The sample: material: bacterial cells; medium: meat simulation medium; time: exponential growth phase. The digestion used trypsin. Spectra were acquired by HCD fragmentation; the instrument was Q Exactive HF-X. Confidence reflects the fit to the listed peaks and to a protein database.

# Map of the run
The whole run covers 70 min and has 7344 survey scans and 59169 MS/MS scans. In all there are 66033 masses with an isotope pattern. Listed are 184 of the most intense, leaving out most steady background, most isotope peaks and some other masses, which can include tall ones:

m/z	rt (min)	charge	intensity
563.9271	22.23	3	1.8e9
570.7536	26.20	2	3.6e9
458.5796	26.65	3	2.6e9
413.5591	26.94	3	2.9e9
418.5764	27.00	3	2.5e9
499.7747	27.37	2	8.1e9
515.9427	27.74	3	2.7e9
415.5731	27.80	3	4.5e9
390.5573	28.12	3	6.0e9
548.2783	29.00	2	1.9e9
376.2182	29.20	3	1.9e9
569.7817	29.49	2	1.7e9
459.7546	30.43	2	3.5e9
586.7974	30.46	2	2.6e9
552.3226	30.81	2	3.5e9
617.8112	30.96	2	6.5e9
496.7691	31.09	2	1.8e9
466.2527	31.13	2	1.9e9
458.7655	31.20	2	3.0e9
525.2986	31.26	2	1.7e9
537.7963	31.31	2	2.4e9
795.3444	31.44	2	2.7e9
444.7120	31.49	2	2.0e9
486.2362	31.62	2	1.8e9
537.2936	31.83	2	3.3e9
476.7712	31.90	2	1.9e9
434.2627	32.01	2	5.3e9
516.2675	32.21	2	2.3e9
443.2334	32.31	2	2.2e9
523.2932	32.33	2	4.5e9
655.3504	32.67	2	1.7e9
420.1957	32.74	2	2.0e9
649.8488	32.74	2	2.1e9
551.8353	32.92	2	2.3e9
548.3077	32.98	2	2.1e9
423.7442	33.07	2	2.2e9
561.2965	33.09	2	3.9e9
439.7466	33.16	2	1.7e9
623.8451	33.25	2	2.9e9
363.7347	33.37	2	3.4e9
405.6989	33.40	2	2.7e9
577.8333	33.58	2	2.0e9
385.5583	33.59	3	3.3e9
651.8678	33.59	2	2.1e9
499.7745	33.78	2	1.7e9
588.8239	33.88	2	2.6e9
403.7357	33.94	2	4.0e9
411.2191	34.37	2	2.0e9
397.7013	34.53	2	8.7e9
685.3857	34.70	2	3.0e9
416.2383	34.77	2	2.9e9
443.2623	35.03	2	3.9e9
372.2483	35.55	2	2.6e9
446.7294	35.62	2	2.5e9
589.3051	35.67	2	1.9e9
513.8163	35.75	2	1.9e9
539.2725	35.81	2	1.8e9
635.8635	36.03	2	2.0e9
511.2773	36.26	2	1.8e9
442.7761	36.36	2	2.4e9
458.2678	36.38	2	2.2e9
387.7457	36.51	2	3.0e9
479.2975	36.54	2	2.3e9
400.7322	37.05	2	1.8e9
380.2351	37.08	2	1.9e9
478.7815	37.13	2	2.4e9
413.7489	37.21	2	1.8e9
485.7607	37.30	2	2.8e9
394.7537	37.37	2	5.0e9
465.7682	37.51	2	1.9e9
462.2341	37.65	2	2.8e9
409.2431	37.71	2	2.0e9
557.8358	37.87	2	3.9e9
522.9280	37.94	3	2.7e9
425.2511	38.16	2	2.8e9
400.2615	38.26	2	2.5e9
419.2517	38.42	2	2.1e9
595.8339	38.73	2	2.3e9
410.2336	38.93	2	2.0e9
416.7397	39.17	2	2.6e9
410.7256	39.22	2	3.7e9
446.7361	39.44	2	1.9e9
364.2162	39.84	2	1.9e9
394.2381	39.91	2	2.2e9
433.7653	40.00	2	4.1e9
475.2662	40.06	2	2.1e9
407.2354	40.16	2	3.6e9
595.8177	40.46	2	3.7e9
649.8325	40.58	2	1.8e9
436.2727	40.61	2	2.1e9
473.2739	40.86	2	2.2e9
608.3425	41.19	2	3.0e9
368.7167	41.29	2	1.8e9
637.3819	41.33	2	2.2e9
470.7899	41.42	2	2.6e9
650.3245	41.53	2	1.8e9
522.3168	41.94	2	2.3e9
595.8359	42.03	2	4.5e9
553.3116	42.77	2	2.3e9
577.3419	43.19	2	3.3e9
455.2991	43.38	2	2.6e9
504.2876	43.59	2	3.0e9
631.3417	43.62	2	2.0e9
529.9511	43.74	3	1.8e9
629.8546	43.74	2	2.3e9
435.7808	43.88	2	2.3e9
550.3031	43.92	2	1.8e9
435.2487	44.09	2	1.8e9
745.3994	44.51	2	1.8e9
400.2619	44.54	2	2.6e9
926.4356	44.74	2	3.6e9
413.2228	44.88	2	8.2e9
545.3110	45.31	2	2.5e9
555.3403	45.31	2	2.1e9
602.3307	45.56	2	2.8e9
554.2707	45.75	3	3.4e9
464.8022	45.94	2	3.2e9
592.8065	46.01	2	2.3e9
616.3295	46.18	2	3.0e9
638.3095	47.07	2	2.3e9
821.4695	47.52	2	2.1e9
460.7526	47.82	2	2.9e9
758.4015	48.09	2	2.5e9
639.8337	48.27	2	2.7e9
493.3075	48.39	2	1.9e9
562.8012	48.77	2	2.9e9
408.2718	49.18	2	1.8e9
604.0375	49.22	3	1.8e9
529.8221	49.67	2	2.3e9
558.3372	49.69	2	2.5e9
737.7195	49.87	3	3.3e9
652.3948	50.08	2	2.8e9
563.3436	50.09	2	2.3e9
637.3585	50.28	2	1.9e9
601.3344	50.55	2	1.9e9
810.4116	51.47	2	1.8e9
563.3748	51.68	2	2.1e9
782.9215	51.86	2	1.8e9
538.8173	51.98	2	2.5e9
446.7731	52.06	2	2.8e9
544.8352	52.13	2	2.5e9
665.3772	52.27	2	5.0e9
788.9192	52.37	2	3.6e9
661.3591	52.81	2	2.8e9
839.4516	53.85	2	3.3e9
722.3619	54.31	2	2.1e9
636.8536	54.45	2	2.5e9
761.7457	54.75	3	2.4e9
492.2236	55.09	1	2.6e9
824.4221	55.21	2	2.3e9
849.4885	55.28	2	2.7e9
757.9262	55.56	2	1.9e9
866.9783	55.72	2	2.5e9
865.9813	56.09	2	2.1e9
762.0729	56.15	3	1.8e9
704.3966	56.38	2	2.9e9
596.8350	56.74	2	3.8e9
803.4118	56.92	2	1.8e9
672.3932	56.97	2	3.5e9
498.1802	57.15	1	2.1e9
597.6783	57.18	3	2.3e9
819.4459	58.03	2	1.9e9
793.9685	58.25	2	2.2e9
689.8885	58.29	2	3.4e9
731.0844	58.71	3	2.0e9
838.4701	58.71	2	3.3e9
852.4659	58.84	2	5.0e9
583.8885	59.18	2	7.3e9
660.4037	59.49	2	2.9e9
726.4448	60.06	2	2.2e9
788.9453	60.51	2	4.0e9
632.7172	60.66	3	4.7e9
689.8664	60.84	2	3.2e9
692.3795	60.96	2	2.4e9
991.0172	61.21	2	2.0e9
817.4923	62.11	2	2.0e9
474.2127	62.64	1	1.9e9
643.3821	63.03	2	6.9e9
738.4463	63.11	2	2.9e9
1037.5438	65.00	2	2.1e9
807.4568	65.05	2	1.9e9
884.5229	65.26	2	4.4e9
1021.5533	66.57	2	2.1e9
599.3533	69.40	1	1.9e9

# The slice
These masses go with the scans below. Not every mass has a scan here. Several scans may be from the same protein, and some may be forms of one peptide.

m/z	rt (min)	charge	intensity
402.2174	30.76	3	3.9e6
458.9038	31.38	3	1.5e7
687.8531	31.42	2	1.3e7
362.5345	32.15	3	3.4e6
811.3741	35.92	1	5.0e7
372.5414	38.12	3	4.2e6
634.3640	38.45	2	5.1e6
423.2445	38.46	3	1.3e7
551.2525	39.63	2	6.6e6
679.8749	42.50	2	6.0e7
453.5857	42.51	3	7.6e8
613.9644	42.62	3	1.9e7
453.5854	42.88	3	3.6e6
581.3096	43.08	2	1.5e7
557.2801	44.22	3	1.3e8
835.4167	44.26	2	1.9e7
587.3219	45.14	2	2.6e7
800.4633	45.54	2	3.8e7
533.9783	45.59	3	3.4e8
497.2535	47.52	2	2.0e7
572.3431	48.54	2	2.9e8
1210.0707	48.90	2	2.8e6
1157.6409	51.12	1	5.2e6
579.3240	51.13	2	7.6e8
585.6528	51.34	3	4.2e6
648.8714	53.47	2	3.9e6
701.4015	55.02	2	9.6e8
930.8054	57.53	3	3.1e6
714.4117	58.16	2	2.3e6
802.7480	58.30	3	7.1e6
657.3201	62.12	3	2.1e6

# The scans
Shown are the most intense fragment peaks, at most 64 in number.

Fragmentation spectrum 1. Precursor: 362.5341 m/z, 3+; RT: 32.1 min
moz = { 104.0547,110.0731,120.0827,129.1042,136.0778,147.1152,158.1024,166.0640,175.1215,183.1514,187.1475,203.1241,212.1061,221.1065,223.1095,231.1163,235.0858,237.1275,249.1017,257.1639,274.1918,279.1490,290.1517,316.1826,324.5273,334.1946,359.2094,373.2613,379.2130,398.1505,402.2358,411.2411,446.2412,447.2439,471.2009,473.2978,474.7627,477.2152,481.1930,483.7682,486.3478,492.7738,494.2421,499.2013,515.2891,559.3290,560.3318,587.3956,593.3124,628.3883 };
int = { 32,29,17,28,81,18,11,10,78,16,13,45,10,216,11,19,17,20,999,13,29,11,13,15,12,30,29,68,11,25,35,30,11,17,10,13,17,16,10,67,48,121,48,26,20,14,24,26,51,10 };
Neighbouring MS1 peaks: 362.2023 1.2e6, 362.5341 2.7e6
First choice: TYD(-18.01)HTIVVR
Reliability: 85%
From: GMP synthase [glutamine-hydrolyzing] (guaA, A0A1D2LS55)
Annotation:
- 175.1215: y1+
- 274.1918: y2+
- 373.2613: y3+
- 486.3478: y4+
- 587.3956: y5+
- 411.2411: y7++
- 492.7738: y8++
- 499.2013: b4+
- 257.1639: y2-NH3+
- 402.2358: y7-H2O++
- 483.7682: y8-H2O++
- 481.1930: b4-H2O+
- 237.1275: a2+
- 398.1505: int YD(-18.01)H
- 110.0731: imm(H)
- 136.0778: imm(Y)

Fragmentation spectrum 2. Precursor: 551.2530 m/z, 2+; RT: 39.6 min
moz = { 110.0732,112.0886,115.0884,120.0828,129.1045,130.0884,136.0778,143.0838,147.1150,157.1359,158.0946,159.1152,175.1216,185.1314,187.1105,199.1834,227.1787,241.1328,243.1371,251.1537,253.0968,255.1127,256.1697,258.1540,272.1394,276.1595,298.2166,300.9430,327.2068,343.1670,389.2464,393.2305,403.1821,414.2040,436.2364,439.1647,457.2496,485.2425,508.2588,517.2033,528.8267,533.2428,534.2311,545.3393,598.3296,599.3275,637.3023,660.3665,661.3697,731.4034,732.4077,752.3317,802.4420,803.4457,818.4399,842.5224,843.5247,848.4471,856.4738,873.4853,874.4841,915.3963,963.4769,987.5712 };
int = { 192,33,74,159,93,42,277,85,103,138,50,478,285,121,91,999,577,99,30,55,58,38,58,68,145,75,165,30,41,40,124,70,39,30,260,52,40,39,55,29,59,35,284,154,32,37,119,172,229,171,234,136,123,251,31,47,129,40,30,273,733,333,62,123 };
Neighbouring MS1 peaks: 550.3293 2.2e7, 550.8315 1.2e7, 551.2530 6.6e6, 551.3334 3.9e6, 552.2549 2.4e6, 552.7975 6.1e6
First choice: SVYDEDAFR
Reliability: 99%
From: GMP synthase [glutamine-hydrolyzing] (guaA, A0A1D2LS55)
Annotation:
- 175.1216: y1+
- 393.2305: y3+
- 508.2588: y4+
- 637.3023: y5+
- 752.3317: y6+
- 915.3963: y7+
- 187.1105: b2+
- 158.0946: y1-NH3+
- 159.1152: a2+
- 112.0886: imm(R-NH3)
- 120.0828: imm(F)
- 136.0778: imm(Y)

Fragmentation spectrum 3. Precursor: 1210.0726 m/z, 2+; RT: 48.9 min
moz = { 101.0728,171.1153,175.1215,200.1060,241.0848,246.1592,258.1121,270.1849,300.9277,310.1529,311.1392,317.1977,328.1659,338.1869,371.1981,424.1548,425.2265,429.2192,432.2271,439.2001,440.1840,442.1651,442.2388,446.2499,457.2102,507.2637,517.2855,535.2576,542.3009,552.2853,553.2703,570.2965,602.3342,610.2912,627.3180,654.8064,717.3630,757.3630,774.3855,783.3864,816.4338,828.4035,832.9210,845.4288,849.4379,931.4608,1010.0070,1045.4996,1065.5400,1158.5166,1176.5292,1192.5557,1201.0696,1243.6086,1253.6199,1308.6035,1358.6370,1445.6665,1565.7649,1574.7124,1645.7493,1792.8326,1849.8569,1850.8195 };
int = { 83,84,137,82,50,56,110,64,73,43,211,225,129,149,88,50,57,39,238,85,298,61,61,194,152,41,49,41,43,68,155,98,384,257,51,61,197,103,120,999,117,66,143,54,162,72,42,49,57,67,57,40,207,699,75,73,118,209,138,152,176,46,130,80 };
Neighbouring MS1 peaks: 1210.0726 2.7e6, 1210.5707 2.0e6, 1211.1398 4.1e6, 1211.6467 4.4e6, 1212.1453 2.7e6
First choice: QAQELGFAESDPTNDVDGIDAAR
Reliability: 99%
From: Homoserine dehydrogenase (hom, A0A1D2KIY0)
Annotation:
- 175.1215: y1+
- 246.1592: y2+
- 317.1977: y3+
- 432.2271: y4+
- 602.3342: y6+
- 717.3630: y7+
- 816.4338: y8+
- 931.4608: y9+
- 1045.4996: y10+
- 1243.6086: y12+
- 1358.6370: y13+
- 1445.6665: y14+
- 1574.7124: y15+
- 1645.7493: y16+
- 1792.8326: y17+
- 1849.8569: y18+
- 200.1060: b2+
- 328.1659: b3+
- 457.2102: b4+
- 570.2965: b5+
- 627.3180: b6+
- 774.3855: b7+
- 845.4288: b8+
- 1176.5292: b11+
- 310.1529: b3-H2O+
- 311.1392: b3-NH3+
- 439.2001: b4-H2O+
- 440.1840: b4-NH3+
- 552.2853: b5-H2O+
- 553.2703: b5-NH3+
- 610.2912: b6-NH3+
- 757.3630: b7-NH3+
- 828.4035: b8-NH3+
- 1158.5166: b11-H2O+
- 101.0728: a1+
- 542.3009: a5+
- 1201.0696: parent-H2O++
- 171.1153: int LG
- 258.1121: int QE
- 371.1981: int QEL
- 442.2388: int AQEL

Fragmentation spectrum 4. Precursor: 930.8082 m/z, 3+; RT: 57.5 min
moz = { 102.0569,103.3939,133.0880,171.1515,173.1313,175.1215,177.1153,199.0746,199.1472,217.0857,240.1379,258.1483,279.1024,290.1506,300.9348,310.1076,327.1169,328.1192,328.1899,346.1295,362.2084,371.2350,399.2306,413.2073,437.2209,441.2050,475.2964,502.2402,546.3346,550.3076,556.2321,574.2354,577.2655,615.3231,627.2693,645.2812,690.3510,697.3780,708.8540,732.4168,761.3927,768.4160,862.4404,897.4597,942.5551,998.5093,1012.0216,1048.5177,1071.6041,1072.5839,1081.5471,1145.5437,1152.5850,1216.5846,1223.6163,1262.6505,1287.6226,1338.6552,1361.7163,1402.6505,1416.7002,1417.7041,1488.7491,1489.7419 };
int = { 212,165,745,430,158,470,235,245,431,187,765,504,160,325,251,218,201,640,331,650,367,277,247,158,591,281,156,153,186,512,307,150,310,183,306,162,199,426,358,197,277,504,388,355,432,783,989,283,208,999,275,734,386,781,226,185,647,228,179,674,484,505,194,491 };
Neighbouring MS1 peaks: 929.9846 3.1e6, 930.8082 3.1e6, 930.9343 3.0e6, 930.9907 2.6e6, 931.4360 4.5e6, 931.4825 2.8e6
First choice: VVEAPAGFEITATSPSC(+57.02)PITAIADESR via the M+1 peak
Reliability: 90%
From: GMP synthase [glutamine-hydrolyzing] (guaA, A0A1D2LS55)
Annotation:
- 175.1215: y1+
- 577.2655: y5+
- 690.3510: y6+
- 761.3927: y7+
- 862.4404: y8+
- 1072.5839: y10+
- 1416.7002: y13+
- 708.8540: y13++
- 199.1472: b2+
- 328.1899: b3+
- 399.2306: b4+
- 1287.6226: y25-NH3++
- 171.1515: a2+
- 371.2350: a4+
- 240.1379: int APA
- 502.2402: int PAGFE
- 615.3231: int PAGFEI
- 102.0569: imm(E)
- 1417.7041: y13+ isotope

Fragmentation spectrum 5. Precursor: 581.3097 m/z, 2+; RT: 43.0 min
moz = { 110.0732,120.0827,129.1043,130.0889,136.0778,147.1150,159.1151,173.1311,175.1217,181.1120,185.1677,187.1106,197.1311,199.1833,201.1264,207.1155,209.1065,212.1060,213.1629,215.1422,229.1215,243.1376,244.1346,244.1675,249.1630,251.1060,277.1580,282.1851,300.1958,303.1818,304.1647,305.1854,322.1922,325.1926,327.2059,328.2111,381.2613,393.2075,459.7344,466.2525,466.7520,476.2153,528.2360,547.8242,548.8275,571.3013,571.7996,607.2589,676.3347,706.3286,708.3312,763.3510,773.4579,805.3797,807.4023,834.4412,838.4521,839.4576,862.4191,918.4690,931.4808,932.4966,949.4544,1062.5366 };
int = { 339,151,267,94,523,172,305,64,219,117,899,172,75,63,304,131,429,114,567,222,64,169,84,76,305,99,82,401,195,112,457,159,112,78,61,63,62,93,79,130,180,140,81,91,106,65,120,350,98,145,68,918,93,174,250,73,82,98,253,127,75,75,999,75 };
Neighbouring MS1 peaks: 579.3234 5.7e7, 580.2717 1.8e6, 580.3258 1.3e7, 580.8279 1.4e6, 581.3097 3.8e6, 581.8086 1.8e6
First choice: VLSVGVMGDER
Reliability: 99%
From: GMP synthase [glutamine-hydrolyzing] (guaA, A0A1D2LS55)
Annotation:
- 175.1217: y1+
- 304.1647: y2+
- 476.2153: y4+
- 607.2589: y5+
- 706.3286: y6+
- 763.3510: y7+
- 862.4191: y8+
- 949.4544: y9+
- 1062.5366: y10+
- 213.1629: b2+
- 300.1958: b3+
- 282.1851: b3-H2O+
- 185.1677: a2+
- 159.1151: int SV-CO
- 173.1311: int LS-CO
- 187.1106: int SV
- 201.1264: int LS
- 244.1346: int SVG

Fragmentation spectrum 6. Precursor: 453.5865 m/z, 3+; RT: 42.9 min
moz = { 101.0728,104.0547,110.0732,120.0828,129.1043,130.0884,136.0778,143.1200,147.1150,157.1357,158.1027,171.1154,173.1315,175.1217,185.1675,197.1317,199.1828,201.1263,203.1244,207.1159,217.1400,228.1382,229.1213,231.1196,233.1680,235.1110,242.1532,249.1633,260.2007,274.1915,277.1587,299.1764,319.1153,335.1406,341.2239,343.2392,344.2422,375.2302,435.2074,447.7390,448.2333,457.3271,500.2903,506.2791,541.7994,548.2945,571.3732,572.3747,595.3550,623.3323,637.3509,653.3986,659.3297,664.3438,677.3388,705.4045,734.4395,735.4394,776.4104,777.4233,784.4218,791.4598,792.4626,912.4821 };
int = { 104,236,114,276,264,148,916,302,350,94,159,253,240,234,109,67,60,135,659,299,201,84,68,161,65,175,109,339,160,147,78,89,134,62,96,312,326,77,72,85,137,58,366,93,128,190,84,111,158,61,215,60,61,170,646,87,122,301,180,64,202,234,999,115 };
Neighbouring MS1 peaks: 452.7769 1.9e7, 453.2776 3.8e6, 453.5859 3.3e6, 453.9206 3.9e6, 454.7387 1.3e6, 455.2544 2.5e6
First choice: IYAVQFHPEVR
Reliability: 99%
From: GMP synthase [glutamine-hydrolyzing] (guaA, A0A1D2LS55)
Annotation:
- 175.1217: y1+
- 274.1915: y2+
- 500.2903: y4+
- 637.3509: y5+
- 784.4218: y6+
- 912.4821: y7+
- 506.2791: y8++
- 541.7994: y9++
- 623.3323: y10++
- 277.1587: b2+
- 447.7390: y7-H2O++
- 448.2333: y7-NH3++
- 249.1633: a2+
- 299.1764: int AVQ
- 101.0728: imm(Q)
- 110.0732: imm(H)
- 120.0828: imm(F)
- 136.0778: imm(Y)

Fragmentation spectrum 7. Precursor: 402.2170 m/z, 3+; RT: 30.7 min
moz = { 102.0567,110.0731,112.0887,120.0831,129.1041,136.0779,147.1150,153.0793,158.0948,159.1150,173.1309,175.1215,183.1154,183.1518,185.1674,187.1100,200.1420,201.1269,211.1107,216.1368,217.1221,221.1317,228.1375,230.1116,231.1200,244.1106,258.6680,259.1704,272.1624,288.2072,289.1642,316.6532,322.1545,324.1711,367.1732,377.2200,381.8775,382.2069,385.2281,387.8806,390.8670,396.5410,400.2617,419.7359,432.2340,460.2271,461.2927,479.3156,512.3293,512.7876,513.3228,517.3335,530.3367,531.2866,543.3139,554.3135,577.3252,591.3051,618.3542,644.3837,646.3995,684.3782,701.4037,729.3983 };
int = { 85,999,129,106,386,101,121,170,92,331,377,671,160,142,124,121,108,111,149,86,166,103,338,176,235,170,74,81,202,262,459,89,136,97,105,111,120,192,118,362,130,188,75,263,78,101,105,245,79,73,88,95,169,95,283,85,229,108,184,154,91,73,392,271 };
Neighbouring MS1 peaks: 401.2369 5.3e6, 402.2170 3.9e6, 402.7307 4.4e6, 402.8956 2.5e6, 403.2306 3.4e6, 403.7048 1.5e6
First choice: (+43.01)-HSVHGNELLR
Reliability: 85%
From: GMP synthase [glutamine-hydrolyzing] (guaA, A0A1D2LS55)
Annotation:
- 175.1215: y1+
- 288.2072: y2+
- 530.3367: y4+
- 644.3837: y5+
- 701.4037: y6+
- 419.7359: y7++
- 512.7876: y9++
- 367.1732: b3+
- 158.0948: y1-NH3+
- 512.3293: y4-H2O+
- 684.3782: y6-NH3+
- 153.0793: a1+
- 396.5410: parent-NH3+++
- 324.1711: int SVH
- 102.0567: imm(E)
- 110.0731: imm(H)
- 112.0887: imm(R-NH3)

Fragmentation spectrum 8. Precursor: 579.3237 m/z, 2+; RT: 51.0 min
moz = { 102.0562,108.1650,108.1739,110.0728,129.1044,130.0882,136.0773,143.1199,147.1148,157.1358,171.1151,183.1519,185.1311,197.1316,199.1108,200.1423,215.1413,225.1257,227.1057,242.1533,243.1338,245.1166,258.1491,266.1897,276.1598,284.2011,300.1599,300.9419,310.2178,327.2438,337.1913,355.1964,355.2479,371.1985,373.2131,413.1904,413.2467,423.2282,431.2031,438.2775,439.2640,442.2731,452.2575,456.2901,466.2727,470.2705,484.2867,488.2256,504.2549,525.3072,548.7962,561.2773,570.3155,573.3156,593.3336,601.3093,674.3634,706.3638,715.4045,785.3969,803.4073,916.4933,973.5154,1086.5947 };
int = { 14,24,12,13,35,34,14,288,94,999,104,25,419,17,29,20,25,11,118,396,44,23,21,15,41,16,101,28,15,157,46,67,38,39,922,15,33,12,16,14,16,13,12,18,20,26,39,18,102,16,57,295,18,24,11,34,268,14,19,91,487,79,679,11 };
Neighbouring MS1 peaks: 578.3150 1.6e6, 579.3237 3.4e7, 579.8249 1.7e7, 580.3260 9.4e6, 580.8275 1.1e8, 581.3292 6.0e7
First choice: ALGIELGMPEK
Reliability: 99%
From: GMP synthase [glutamine-hydrolyzing] (guaA, A0A1D2LS55)
Annotation:
- 147.1148: y1+
- 276.1598: y2+
- 373.2131: y3+
- 504.2549: y4+
- 561.2773: y5+
- 674.3634: y6+
- 803.4073: y7+
- 916.4933: y8+
- 973.5154: y9+
- 1086.5947: y10+
- 185.1311: b2+
- 242.1533: b3+
- 484.2867: b5+
- 129.1044: y1-H2O+
- 130.0882: y1-NH3+
- 258.1491: y2-H2O+
- 785.3969: y7-H2O+
- 466.2727: b5-H2O+
- 157.1358: a2+
- 456.2901: a5+
- 570.3155: parent-H2O++
- 143.1199: int LG-CO
- 171.1151: int LG
- 199.1108: int PE-CO
- 227.1057: int PE
- 284.2011: int LGI
- 300.1599: int GIE
- 413.2467: int LGIE
- 431.2031: int ELGM
- 102.0562: imm(E)

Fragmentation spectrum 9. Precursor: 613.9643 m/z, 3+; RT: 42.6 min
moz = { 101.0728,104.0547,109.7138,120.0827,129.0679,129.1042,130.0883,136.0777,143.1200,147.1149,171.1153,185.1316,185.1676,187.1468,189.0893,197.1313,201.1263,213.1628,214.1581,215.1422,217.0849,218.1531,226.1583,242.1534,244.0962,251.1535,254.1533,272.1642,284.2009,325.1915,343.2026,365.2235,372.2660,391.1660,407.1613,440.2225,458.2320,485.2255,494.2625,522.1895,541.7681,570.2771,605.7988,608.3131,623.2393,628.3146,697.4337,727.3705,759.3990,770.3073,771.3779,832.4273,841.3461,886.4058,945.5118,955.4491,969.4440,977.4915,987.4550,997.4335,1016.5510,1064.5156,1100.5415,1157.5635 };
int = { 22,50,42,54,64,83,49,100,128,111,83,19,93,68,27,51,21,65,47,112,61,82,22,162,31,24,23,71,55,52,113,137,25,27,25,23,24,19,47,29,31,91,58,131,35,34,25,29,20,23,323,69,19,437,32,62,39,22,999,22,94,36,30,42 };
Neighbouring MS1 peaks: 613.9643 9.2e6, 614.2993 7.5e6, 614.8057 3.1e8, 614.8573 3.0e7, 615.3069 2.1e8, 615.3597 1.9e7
First choice: LGTN(+0.98)GNAFSSYVHETNK
Reliability: 60%
Also possible: LGTNGN(+0.98)AFSSYVHETNK 20%
From: Homoserine dehydrogenase (hom, A0A1D2KIY0), if the peptide is right
Annotation (top candidate):
- 147.1149: y1+
- 628.3146: y5+
- 977.4915: y8+
- 1064.5156: y9+
- 171.1153: b2+
- 272.1642: b3+
- 129.1042: y1-H2O+
- 130.0883: y1-NH3+
- 254.1533: b3-H2O+
- 143.1200: a2+
- 120.0827: imm(F)
- 136.0777: imm(Y)

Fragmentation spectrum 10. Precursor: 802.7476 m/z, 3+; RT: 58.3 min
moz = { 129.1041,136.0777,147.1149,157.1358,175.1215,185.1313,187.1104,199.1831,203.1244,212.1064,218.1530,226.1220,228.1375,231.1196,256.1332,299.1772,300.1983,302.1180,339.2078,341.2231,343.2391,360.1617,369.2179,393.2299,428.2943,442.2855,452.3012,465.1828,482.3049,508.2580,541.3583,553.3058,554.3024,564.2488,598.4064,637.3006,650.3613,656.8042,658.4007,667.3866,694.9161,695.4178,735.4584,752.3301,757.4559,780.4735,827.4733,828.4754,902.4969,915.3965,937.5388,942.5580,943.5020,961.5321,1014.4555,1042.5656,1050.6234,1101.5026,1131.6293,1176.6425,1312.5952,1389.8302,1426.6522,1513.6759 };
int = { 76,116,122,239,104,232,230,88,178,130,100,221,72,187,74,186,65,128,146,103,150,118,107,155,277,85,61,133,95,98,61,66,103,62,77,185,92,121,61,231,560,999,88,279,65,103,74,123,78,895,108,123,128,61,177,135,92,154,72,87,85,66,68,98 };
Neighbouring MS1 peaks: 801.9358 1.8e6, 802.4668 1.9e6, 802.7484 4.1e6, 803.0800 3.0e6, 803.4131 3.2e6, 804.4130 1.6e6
Relative to scan 2, the neutral mass is about 1304.73 Da heavier. The peaks in common include that scan's y1+, y3+, y4+, y5+, y6+ and y7+.
First choice: ALNPTGIILSGGPNSVYDEDAFR
Reliability: 99%
From: GMP synthase [glutamine-hydrolyzing] (guaA, A0A1D2LS55)
Annotation:
- 175.1215: y1+
- 393.2299: y3+
- 508.2580: y4+
- 637.3006: y5+
- 752.3301: y6+
- 915.3965: y7+
- 1014.4555: y8+
- 1101.5026: y9+
- 1312.5952: y11+
- 656.8042: y11++
- 1426.6522: y13+
- 1513.6759: y14+
- 185.1313: b2+
- 299.1772: b3+
- 554.3024: b6+
- 667.3866: b7+
- 780.4735: b8+
- 650.3613: b7-NH3+
- 157.1358: a2+
- 212.1064: int GGP
- 256.1332: int PTG
- 369.2179: int PTGI
- 482.3049: int PTGII
- 136.0777: imm(Y)

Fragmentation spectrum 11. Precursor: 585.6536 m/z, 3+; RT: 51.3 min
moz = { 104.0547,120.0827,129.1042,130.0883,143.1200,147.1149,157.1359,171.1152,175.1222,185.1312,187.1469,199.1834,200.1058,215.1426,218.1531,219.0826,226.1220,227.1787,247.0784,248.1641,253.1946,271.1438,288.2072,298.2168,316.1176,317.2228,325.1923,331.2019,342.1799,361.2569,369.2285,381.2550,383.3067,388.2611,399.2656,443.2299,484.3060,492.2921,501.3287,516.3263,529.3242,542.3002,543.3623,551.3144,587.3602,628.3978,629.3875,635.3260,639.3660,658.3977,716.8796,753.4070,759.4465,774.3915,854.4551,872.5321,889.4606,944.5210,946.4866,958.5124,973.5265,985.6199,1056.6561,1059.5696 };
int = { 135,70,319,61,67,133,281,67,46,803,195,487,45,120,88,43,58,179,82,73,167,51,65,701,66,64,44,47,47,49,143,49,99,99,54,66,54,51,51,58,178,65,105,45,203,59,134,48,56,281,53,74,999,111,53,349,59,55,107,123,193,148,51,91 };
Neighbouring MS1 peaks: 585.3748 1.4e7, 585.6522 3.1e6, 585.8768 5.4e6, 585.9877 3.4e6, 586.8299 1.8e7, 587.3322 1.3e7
First choice: KVMGIVN(+0.98)GTTNFMLTK
Reliability: 90%
From: Homoserine dehydrogenase (hom, A0A1D2KIY0)
Annotation:
- 147.1149: y1+
- 248.1641: y2+
- 492.2921: y4+
- 639.3660: y5+
- 753.4070: y6+
- 854.4551: y7+
- 529.3242: b5+
- 628.3978: b6+
- 129.1042: y1-H2O+
- 130.0883: y1-NH3+
- 501.3287: a5+
- 104.0547: imm(M)
- 120.0827: imm(F)

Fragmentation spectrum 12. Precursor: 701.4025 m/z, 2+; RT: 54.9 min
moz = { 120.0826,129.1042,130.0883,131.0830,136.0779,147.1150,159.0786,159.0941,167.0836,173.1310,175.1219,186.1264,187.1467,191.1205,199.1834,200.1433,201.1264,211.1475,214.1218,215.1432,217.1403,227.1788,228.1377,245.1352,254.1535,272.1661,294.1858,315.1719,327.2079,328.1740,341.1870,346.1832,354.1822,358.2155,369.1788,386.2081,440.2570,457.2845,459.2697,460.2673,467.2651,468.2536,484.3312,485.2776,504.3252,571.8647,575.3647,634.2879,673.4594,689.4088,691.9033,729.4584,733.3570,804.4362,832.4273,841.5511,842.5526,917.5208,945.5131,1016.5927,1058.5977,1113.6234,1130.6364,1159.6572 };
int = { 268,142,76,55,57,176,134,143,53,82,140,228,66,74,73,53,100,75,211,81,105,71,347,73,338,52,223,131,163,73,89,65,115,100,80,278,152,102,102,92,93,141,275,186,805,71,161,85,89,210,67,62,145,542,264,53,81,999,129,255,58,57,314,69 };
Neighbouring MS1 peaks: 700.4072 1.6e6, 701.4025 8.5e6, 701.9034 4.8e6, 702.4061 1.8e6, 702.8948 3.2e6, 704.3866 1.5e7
First choice: ASINVIDNAPLFK
Reliability: 99%
From: GMP synthase [glutamine-hydrolyzing] (guaA, A0A1D2LS55)
Annotation:
- 147.1150: y1+
- 294.1858: y2+
- 504.3252: y4+
- 575.3647: y5+
- 689.4088: y6+
- 804.4362: y7+
- 917.5208: y8+
- 459.2697: y8++
- 1016.5927: y9+
- 1130.6364: y10+
- 159.0786: b2+
- 272.1661: b3+
- 386.2081: b4+
- 485.2776: b5+
- 129.1042: y1-H2O+
- 130.0883: y1-NH3+
- 254.1535: b3-H2O+
- 369.1788: b4-NH3+
- 467.2651: b5-H2O+
- 468.2536: b5-NH3+
- 131.0830: a2+
- 358.2155: a4+
- 457.2845: a5+
- 173.1310: int SI-CO
- 186.1264: int NV-CO
- 200.1433: int IN-CO
- 201.1264: int SI
- 211.1475: int PL
- 214.1218: int NV
- 228.1377: int IN
- 315.1719: int SIN
- 327.2079: int INV
- 120.0826: imm(F)

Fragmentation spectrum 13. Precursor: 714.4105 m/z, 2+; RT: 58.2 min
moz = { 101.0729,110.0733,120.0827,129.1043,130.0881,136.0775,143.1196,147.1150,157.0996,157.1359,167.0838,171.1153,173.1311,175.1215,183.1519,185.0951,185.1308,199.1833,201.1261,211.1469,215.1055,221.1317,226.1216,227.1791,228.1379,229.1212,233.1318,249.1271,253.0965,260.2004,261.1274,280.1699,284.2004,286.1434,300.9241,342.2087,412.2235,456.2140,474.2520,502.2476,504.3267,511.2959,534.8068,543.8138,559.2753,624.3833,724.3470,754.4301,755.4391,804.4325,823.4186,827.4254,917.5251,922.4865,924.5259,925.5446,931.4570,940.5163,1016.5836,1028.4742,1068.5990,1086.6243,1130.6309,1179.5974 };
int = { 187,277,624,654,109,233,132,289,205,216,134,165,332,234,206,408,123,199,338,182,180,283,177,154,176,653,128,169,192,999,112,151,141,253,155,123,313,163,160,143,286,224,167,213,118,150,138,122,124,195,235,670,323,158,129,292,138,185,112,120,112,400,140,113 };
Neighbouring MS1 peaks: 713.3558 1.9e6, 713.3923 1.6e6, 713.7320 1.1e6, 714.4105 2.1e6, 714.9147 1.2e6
Compared with scan 12, the neutral mass is about 26.02 Da heavier. Recurring here: that scan's y1+, y4+, y7+, y8+, y9+ and y10+. Shifted by that mass: scan 12's b2+ to 185.0951, b4+ to 412.2235, b5+ to 511.2959.
First choice: (+26.02)-ASINVIDNAPLFK
Reliability: 85%
From: GMP synthase [glutamine-hydrolyzing] (guaA, A0A1D2LS55)
Annotation:
- 147.1150: y1+
- 504.3267: y4+
- 804.4325: y7+
- 917.5251: y8+
- 1016.5836: y9+
- 1130.6309: y10+
- 185.0951: b2+
- 412.2235: b4+
- 511.2959: b5+
- 624.3833: b6+
- 129.1043: y1-H2O+
- 130.0881: y1-NH3+
- 167.0838: b2-H2O+
- 280.1699: b3-H2O+
- 157.0996: a2+
- 120.0827: imm(F)

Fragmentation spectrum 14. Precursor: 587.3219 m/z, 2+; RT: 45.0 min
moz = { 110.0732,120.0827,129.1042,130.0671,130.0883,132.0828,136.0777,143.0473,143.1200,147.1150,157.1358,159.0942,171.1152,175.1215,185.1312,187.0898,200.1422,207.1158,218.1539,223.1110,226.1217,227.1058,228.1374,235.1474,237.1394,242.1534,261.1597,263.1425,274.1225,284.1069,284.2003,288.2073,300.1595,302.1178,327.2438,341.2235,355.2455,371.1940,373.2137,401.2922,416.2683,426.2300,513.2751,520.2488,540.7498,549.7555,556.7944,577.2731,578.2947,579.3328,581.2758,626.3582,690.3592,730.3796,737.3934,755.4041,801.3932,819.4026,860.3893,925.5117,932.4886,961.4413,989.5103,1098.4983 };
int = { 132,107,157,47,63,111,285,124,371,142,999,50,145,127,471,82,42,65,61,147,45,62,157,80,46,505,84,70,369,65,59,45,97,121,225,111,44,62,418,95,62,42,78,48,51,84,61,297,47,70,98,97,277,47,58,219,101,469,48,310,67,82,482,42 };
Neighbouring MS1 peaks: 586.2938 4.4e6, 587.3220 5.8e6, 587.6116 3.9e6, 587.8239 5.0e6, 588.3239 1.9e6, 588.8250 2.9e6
Relative to scan 8, this peptide measures about 16.00 Da heavier. Recurring here: scan 8's b2+, b3+, y1+ and y3+. Moved by the same mass: that scan's y4+ to 520.2488, y5+ to 577.2731, y6+ to 690.3592, y7+ to 819.4026, y8+ to 932.4886.
First choice: ALGIELGM(+15.99)PEK
Reliability: 99%
From: GMP synthase [glutamine-hydrolyzing] (guaA, A0A1D2LS55)
Annotation:
- 147.1150: y1+
- 373.2137: y3+
- 520.2488: y4+
- 577.2731: y5+
- 690.3592: y6+
- 819.4026: y7+
- 932.4886: y8+
- 989.5103: y9+
- 185.1312: b2+
- 242.1534: b3+
- 129.1042: y1-H2O+
- 130.0883: y1-NH3+
- 513.2751: y5-CH4SO+
- 626.3582: y6-CH4SO+
- 755.4041: y7-CH4SO+
- 801.3932: y7-H2O+
- 925.5117: y9-CH4SO+
- 157.1358: a2+
- 143.1200: int LG-CO
- 171.1152: int LG
- 227.1058: int PE
- 284.2003: int LGI
- 300.1595: int GIE

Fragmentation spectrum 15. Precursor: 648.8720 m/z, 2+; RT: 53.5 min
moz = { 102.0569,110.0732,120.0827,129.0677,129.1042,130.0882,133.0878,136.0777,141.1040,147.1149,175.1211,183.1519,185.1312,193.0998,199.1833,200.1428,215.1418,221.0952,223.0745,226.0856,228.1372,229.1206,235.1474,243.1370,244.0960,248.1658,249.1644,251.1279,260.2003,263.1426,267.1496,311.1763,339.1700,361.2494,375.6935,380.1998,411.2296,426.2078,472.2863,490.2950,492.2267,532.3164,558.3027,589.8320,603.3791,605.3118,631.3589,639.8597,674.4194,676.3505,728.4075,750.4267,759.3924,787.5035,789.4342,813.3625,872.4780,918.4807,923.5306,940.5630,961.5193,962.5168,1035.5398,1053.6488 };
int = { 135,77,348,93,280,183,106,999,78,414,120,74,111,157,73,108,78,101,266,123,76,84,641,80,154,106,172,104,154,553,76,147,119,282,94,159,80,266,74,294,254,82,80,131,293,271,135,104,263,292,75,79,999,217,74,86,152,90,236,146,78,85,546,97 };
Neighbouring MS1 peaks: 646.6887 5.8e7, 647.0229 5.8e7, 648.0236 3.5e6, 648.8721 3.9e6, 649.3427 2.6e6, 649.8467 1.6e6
First choice: ENLH(+15.99)LALETLK
Reliability: 90%
From: Homoserine dehydrogenase (hom, A0A1D2KIY0)
Annotation:
- 147.1149: y1+
- 260.2003: y2+
- 361.2494: y3+
- 490.2950: y4+
- 603.3791: y5+
- 674.4194: y6+
- 787.5035: y7+
- 940.5630: y8+
- 1053.6488: y9+
- 244.0960: b2+
- 129.1042: y1-H2O+
- 130.0882: y1-NH3+
- 472.2863: y4-H2O+
- 923.5306: y8-NH3+
- 226.0856: b2-H2O+
- 339.1700: b3-H2O+
- 492.2267: b4-H2O+
- 605.3118: b5-H2O+
- 676.3505: b6-H2O+
- 789.4342: b7-H2O+
- 918.4807: b8-H2O+
- 102.0569: a1+
- 639.8597: parent-H2O++
- 110.0732: imm(H)

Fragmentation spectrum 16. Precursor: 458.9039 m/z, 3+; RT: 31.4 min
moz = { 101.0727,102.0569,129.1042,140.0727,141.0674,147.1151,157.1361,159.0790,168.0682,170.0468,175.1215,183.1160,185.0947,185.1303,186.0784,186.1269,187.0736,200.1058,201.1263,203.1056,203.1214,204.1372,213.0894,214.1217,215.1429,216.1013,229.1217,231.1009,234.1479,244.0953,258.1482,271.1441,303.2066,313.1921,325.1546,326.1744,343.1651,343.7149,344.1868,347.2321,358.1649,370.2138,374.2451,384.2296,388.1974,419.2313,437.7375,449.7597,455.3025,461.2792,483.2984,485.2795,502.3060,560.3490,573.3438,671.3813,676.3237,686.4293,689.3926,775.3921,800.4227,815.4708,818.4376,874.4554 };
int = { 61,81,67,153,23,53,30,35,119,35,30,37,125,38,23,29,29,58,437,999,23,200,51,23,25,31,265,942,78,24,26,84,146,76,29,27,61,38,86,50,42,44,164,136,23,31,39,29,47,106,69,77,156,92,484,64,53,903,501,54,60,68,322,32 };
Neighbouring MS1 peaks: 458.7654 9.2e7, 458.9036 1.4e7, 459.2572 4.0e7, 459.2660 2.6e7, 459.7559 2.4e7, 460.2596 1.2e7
First choice: NESGIVVNSHYR
Reliability: 90%
From: Homoserine dehydrogenase (hom, A0A1D2KIY0)
Annotation:
- 175.1215: y1+
- 676.3237: y5+
- 775.3921: y6+
- 388.1974: y6++
- 874.4554: y7+
- 437.7375: y7++
- 244.0953: b2+
- 485.2795: y8-H2O++
- 216.1013: a2+
- 102.0569: imm(E)
Looks chimeric with: TELAQAVGK, 2+, precursor 458.77. Ions: y1+ 147.1151, y2+ 204.1372, b2+ 231.1009, y3+ 303.2066, b3+ 344.1868, y4+ 374.2451, y5+ 502.3060, y6+ 573.3438, y7+ 686.4293, y8+ 815.4708

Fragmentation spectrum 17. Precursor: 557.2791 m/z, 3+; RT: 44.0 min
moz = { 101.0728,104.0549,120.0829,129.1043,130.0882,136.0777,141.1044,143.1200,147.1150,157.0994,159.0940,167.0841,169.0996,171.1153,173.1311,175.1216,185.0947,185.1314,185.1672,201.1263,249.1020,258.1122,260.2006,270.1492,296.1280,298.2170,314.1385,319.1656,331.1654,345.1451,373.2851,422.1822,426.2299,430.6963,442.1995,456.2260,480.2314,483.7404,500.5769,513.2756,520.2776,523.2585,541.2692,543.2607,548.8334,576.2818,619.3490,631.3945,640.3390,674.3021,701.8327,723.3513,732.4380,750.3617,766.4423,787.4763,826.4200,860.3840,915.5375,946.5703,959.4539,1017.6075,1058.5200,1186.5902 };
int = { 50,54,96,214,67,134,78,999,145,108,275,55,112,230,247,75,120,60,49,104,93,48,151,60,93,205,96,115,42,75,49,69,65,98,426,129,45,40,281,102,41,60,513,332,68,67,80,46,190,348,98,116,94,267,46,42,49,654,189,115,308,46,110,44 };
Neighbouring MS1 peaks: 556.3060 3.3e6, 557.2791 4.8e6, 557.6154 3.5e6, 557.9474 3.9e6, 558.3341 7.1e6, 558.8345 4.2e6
First choice: GLPSEQVVWMSHGDK
Reliability: 99%
From: GMP synthase [glutamine-hydrolyzing] (guaA, A0A1D2LS55)
Annotation:
- 147.1150: y1+
- 319.1656: y3+
- 456.2260: y4+
- 543.2607: y5+
- 674.3021: y6+
- 860.3840: y7+
- 430.6963: y7++
- 959.4539: y8+
- 480.2314: y8++
- 1058.5200: y9+
- 1186.5902: y10+
- 701.8327: y12++
- 750.3617: y13++
- 500.5769: y13+++
- 171.1153: b2+
- 129.1043: y1-H2O+
- 130.0882: y1-NH3+
- 422.1822: y7-NH3++
- 143.1200: a2+
- 157.0994: int PS-CO
- 167.0841: int PS-H2O
- 185.0947: int PS
- 258.1122: int EQ
- 296.1280: int PSE-H2O
- 314.1385: int PSE
- 345.1451: int SEQ
- 442.1995: int PSEQ
- 541.2692: int PSEQV
- 640.3390: int PSEQVV
- 101.0728: imm(Q)
- 104.0549: imm(M)
- 159.0940: imm(W)

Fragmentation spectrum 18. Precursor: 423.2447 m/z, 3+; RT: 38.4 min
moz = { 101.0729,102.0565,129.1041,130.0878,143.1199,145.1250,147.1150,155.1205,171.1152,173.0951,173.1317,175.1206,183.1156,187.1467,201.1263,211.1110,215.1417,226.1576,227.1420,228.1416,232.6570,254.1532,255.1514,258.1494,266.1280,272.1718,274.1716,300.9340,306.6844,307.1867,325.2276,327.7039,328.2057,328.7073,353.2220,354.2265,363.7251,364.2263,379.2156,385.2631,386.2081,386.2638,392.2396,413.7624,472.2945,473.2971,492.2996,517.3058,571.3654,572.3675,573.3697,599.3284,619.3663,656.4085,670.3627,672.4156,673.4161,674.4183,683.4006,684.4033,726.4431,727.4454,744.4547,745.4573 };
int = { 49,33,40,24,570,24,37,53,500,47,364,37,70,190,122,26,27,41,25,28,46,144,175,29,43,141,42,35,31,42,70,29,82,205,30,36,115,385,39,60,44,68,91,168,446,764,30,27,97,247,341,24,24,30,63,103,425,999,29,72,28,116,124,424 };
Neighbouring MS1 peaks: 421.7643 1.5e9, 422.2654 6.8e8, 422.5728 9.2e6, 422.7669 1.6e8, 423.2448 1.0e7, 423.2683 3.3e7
First choice: TIVNGLASDHLK
Reliability: 85%
From: Homoserine dehydrogenase (hom, A0A1D2KIY0)
Annotation:
- 147.1150: y1+
- 670.3627: y6+
- 215.1417: b2+
- 130.0878: y1-NH3+
- 187.1467: a2+

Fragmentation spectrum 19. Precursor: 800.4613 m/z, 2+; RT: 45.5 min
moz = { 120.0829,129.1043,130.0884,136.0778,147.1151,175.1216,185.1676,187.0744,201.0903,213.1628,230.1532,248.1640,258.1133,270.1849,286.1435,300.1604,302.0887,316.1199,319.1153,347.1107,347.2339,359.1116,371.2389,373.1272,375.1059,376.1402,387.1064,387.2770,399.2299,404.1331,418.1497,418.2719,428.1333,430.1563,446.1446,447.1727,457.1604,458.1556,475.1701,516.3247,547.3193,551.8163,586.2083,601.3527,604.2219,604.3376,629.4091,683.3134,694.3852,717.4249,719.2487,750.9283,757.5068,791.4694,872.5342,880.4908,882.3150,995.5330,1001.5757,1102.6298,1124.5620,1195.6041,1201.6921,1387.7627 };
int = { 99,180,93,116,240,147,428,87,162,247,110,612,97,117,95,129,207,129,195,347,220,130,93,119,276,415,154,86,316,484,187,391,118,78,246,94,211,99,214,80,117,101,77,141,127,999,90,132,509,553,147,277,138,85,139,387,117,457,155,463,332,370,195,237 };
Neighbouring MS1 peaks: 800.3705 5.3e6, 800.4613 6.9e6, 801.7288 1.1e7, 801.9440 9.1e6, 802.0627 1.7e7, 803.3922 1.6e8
First choice: VLGEVTEDKLEIVR
Reliability: 99%
From: GMP synthase [glutamine-hydrolyzing] (guaA, A0A1D2LS55)
Annotation:
- 175.1216: y1+
- 387.2770: y3+
- 516.3247: y4+
- 629.4091: y5+
- 757.5068: y6+
- 872.5342: y7+
- 1001.5757: y8+
- 1102.6298: y9+
- 551.8163: y9++
- 1201.6921: y10+
- 601.3527: y10++
- 1387.7627: y12+
- 694.3852: y12++
- 750.9283: y13++
- 213.1628: b2+
- 270.1849: b3+
- 399.2299: b4+
- 185.1676: a2+
- 286.1435: int GEV
- 300.1604: int LGE

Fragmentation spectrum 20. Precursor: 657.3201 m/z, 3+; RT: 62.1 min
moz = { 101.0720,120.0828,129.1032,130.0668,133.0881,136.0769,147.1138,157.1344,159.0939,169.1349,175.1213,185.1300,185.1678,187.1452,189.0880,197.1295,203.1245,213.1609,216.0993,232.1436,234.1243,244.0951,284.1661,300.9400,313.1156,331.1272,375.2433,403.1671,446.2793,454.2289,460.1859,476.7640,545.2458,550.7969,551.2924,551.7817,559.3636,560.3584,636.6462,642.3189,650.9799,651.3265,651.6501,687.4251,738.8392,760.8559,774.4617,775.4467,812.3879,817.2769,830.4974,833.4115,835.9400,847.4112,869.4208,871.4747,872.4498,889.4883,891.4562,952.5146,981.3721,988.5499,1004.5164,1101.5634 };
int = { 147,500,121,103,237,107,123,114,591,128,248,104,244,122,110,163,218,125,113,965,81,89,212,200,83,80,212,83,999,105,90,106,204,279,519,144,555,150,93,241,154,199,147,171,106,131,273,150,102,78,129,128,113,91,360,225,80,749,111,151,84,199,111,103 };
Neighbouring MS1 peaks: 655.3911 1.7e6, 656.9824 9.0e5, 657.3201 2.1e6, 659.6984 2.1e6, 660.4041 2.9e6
First choice: GDWTMENFVDSQIASIR via the M+1 peak
Reliability: 98%
From: GMP synthase [glutamine-hydrolyzing] (guaA, A0A1D2LS55)
Annotation:
- 175.1213: y1+
- 375.2433: y3+
- 446.2793: y4+
- 559.3636: y5+
- 687.4251: y6+
- 774.4617: y7+
- 889.4883: y8+
- 988.5499: y9+
- 460.1859: b4+
- 981.3721: b8+
- 871.4747: y8-H2O+
- 872.4498: y8-NH3+
- 817.2769: b7-NH3+
- 650.9799: parent-H2O+++
- 313.1156: int DSQ-H2O
- 331.1272: int DSQ
- 403.1671: int DWT
- 101.0720: imm(Q)
- 120.0828: imm(F)
- 159.0939: imm(W)

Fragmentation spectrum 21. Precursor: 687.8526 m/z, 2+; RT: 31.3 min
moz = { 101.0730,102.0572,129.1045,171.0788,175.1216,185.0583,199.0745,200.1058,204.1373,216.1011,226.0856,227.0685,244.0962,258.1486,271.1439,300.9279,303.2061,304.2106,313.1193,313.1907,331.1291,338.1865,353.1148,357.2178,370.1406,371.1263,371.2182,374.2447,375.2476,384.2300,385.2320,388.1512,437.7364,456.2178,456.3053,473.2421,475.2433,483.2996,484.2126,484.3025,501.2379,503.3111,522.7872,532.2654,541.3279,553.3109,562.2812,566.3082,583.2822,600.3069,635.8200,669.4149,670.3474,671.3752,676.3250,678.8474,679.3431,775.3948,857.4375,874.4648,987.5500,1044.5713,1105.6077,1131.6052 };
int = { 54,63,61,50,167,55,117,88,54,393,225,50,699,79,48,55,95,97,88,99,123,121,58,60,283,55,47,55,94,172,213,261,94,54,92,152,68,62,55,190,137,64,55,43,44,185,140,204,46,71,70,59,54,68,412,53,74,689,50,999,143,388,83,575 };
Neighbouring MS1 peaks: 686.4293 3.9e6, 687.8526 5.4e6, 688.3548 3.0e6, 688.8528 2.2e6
Same neutral mass as scan 16, at another charge and at about the same time. Recurring here: that scan's b2+, y1+, y5+, y6+, y7+ and y7++.
First choice: NESGIVVNSHYR
Reliability: 99%
From: Homoserine dehydrogenase (hom, A0A1D2KIY0)
Annotation:
- 175.1216: y1+
- 338.1865: y2+
- 475.2433: y3+
- 562.2812: y4+
- 676.3250: y5+
- 775.3948: y6+
- 874.4648: y7+
- 437.7364: y7++
- 987.5500: y8+
- 1044.5713: y9+
- 522.7872: y9++
- 1131.6052: y10+
- 566.3082: y10++
- 244.0962: b2+
- 331.1291: b3+
- 388.1512: b4+
- 501.2379: b5+
- 600.3069: b6+
- 857.4375: y7-NH3+
- 226.0856: b2-H2O+
- 227.0685: b2-NH3+
- 313.1193: b3-H2O+
- 370.1406: b4-H2O+
- 371.1263: b4-NH3+
- 484.2126: b5-NH3+
- 583.2822: b6-NH3+
- 216.1011: a2+
- 473.2421: a5+
- 678.8474: parent-H2O++
- 679.3431: parent-NH3++
- 258.1486: int SGI
- 313.1907: int VVN
- 357.2178: int SGIV
- 102.0572: imm(E)

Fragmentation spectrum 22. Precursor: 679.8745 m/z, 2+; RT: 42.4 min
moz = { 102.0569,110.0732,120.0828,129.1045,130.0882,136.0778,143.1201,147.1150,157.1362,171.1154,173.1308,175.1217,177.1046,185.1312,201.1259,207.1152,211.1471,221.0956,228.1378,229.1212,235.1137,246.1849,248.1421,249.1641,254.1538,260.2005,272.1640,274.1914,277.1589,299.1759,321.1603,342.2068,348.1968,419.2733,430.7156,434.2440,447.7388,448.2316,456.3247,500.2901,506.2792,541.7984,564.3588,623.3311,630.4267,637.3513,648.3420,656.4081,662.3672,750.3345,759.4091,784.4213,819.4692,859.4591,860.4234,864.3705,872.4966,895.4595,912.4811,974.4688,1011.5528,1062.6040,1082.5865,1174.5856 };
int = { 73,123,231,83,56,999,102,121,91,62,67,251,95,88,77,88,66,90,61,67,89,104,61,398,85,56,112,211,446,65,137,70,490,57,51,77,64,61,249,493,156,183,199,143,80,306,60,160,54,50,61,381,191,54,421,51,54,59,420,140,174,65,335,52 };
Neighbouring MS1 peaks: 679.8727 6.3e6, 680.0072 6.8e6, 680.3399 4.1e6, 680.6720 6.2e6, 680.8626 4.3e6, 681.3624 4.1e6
Same neutral mass as scan 6, at another charge. Recurring here: that scan's y2+, y4+, y5+, y6+, y7+, y8++, y9++ and y10++.
First choice: IYAVQFHPEVR
Reliability: 99%
From: GMP synthase [glutamine-hydrolyzing] (guaA, A0A1D2LS55)
Annotation:
- 175.1217: y1+
- 274.1914: y2+
- 500.2901: y4+
- 637.3513: y5+
- 784.4213: y6+
- 912.4811: y7+
- 1011.5528: y8+
- 506.2792: y8++
- 1082.5865: y9+
- 541.7984: y9++
- 623.3311: y10++
- 277.1589: b2+
- 348.1968: b3+
- 859.4591: b7+
- 895.4595: y7-NH3+
- 447.7388: y7-H2O++
- 448.2316: y7-NH3++
- 249.1641: a2+
- 143.1201: int AV-CO
- 171.1154: int AV
- 201.1259: int EV-CO
- 228.1378: int VQ
- 229.1212: int EV
- 299.1759: int AVQ
- 102.0569: imm(E)
- 110.0732: imm(H)
- 120.0828: imm(F)
- 136.0778: imm(Y)

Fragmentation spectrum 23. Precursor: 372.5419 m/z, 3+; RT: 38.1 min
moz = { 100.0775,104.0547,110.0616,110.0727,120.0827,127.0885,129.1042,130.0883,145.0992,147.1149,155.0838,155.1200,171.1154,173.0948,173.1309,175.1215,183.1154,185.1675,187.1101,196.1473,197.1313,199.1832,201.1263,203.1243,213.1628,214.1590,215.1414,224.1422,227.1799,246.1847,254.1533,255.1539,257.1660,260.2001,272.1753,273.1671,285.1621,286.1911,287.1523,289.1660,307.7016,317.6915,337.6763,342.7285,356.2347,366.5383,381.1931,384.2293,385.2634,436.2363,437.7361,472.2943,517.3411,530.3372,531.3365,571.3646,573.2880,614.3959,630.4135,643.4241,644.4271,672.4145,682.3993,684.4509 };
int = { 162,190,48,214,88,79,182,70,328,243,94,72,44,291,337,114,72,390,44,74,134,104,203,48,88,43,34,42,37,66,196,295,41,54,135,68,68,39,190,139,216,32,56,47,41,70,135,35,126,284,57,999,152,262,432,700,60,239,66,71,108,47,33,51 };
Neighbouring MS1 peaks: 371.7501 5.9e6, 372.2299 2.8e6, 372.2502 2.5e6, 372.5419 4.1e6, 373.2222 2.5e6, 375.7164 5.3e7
First choice: QLLSTHFGGR
Reliability: 98%
From: GMP synthase [glutamine-hydrolyzing] (guaA, A0A1D2LS55)
Annotation:
- 175.1215: y1+
- 289.1660: y3+
- 436.2363: y4+
- 287.1523: y5++
- 337.6763: y6++
- 381.1931: y7++
- 437.7361: y8++
- 224.1422: b2-H2O+
- 214.1590: a2+
- 366.5383: parent-H2O+++
- 110.0727: imm(H)
- 120.0827: imm(F)

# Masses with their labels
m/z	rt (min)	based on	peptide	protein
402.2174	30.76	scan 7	(+43.01)-HSVHGNELLR	guaA
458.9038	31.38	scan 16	NESGIVVNSHYR	hom
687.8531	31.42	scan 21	NESGIVVNSHYR	hom
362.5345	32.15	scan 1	TYD(-18.01)HTIVVR	guaA
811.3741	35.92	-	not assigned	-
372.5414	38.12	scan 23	QLLSTHFGGR	guaA
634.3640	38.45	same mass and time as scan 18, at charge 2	TIVNGLASDHLK	hom
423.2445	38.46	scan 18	TIVNGLASDHLK	hom
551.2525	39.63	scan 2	SVYDEDAFR	guaA
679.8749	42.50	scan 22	IYAVQFHPEVR	guaA
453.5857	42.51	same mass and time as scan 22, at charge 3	IYAVQFHPEVR	guaA
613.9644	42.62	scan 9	LGTN(+0.98)GNAFSSYVHETNK (uncertain)	hom, if the peptide is right
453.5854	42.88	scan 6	IYAVQFHPEVR	guaA
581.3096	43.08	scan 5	VLSVGVMGDER	guaA
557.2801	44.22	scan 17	GLPSEQVVWMSHGDK	guaA
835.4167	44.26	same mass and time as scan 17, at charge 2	GLPSEQVVWMSHGDK	guaA
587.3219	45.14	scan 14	ALGIELGM(+15.99)PEK	guaA
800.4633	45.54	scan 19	VLGEVTEDKLEIVR	guaA
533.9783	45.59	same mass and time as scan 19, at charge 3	VLGEVTEDKLEIVR	guaA
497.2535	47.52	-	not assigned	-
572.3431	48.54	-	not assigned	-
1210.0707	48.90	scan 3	QAQELGFAESDPTNDVDGIDAAR	hom
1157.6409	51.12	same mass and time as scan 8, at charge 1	ALGIELGMPEK	guaA
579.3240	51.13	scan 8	ALGIELGMPEK	guaA
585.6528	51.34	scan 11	KVMGIVN(+0.98)GTTNFMLTK	hom
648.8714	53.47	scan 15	ENLH(+15.99)LALETLK	hom
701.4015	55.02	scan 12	ASINVIDNAPLFK	guaA
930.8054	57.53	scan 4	VVEAPAGFEITATSPSC(+57.02)PITAIADESR via the M+1 peak	guaA
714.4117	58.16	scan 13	(+26.02)-ASINVIDNAPLFK	guaA
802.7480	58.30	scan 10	ALNPTGIILSGGPNSVYDEDAFR	guaA
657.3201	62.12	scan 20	GDWTMENFVDSQIASIR via the M+1 peak	guaA

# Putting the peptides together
- Scans 1, 2, 4, 5, 6, 7, 8, 10, 12, 13, 14, 17, 19, 20, 22 and 23: 13 peptides of GMP synthase [glutamine-hydrolyzing] (guaA, A0A1D2LS55). These scans cover residues 45-67, 87-96, 108-162, 164-184, 195-211, 372-382, 398-411 and 440-459 of its 511 residues.
- Scans 3, 11, 15, 16, 18 and 21: 5 peptides of Homoserine dehydrogenase (hom, A0A1D2KIY0). These scans cover residues 141-168, 182-204 and 401-423 of its 426 residues. Scan 9 may belong here too.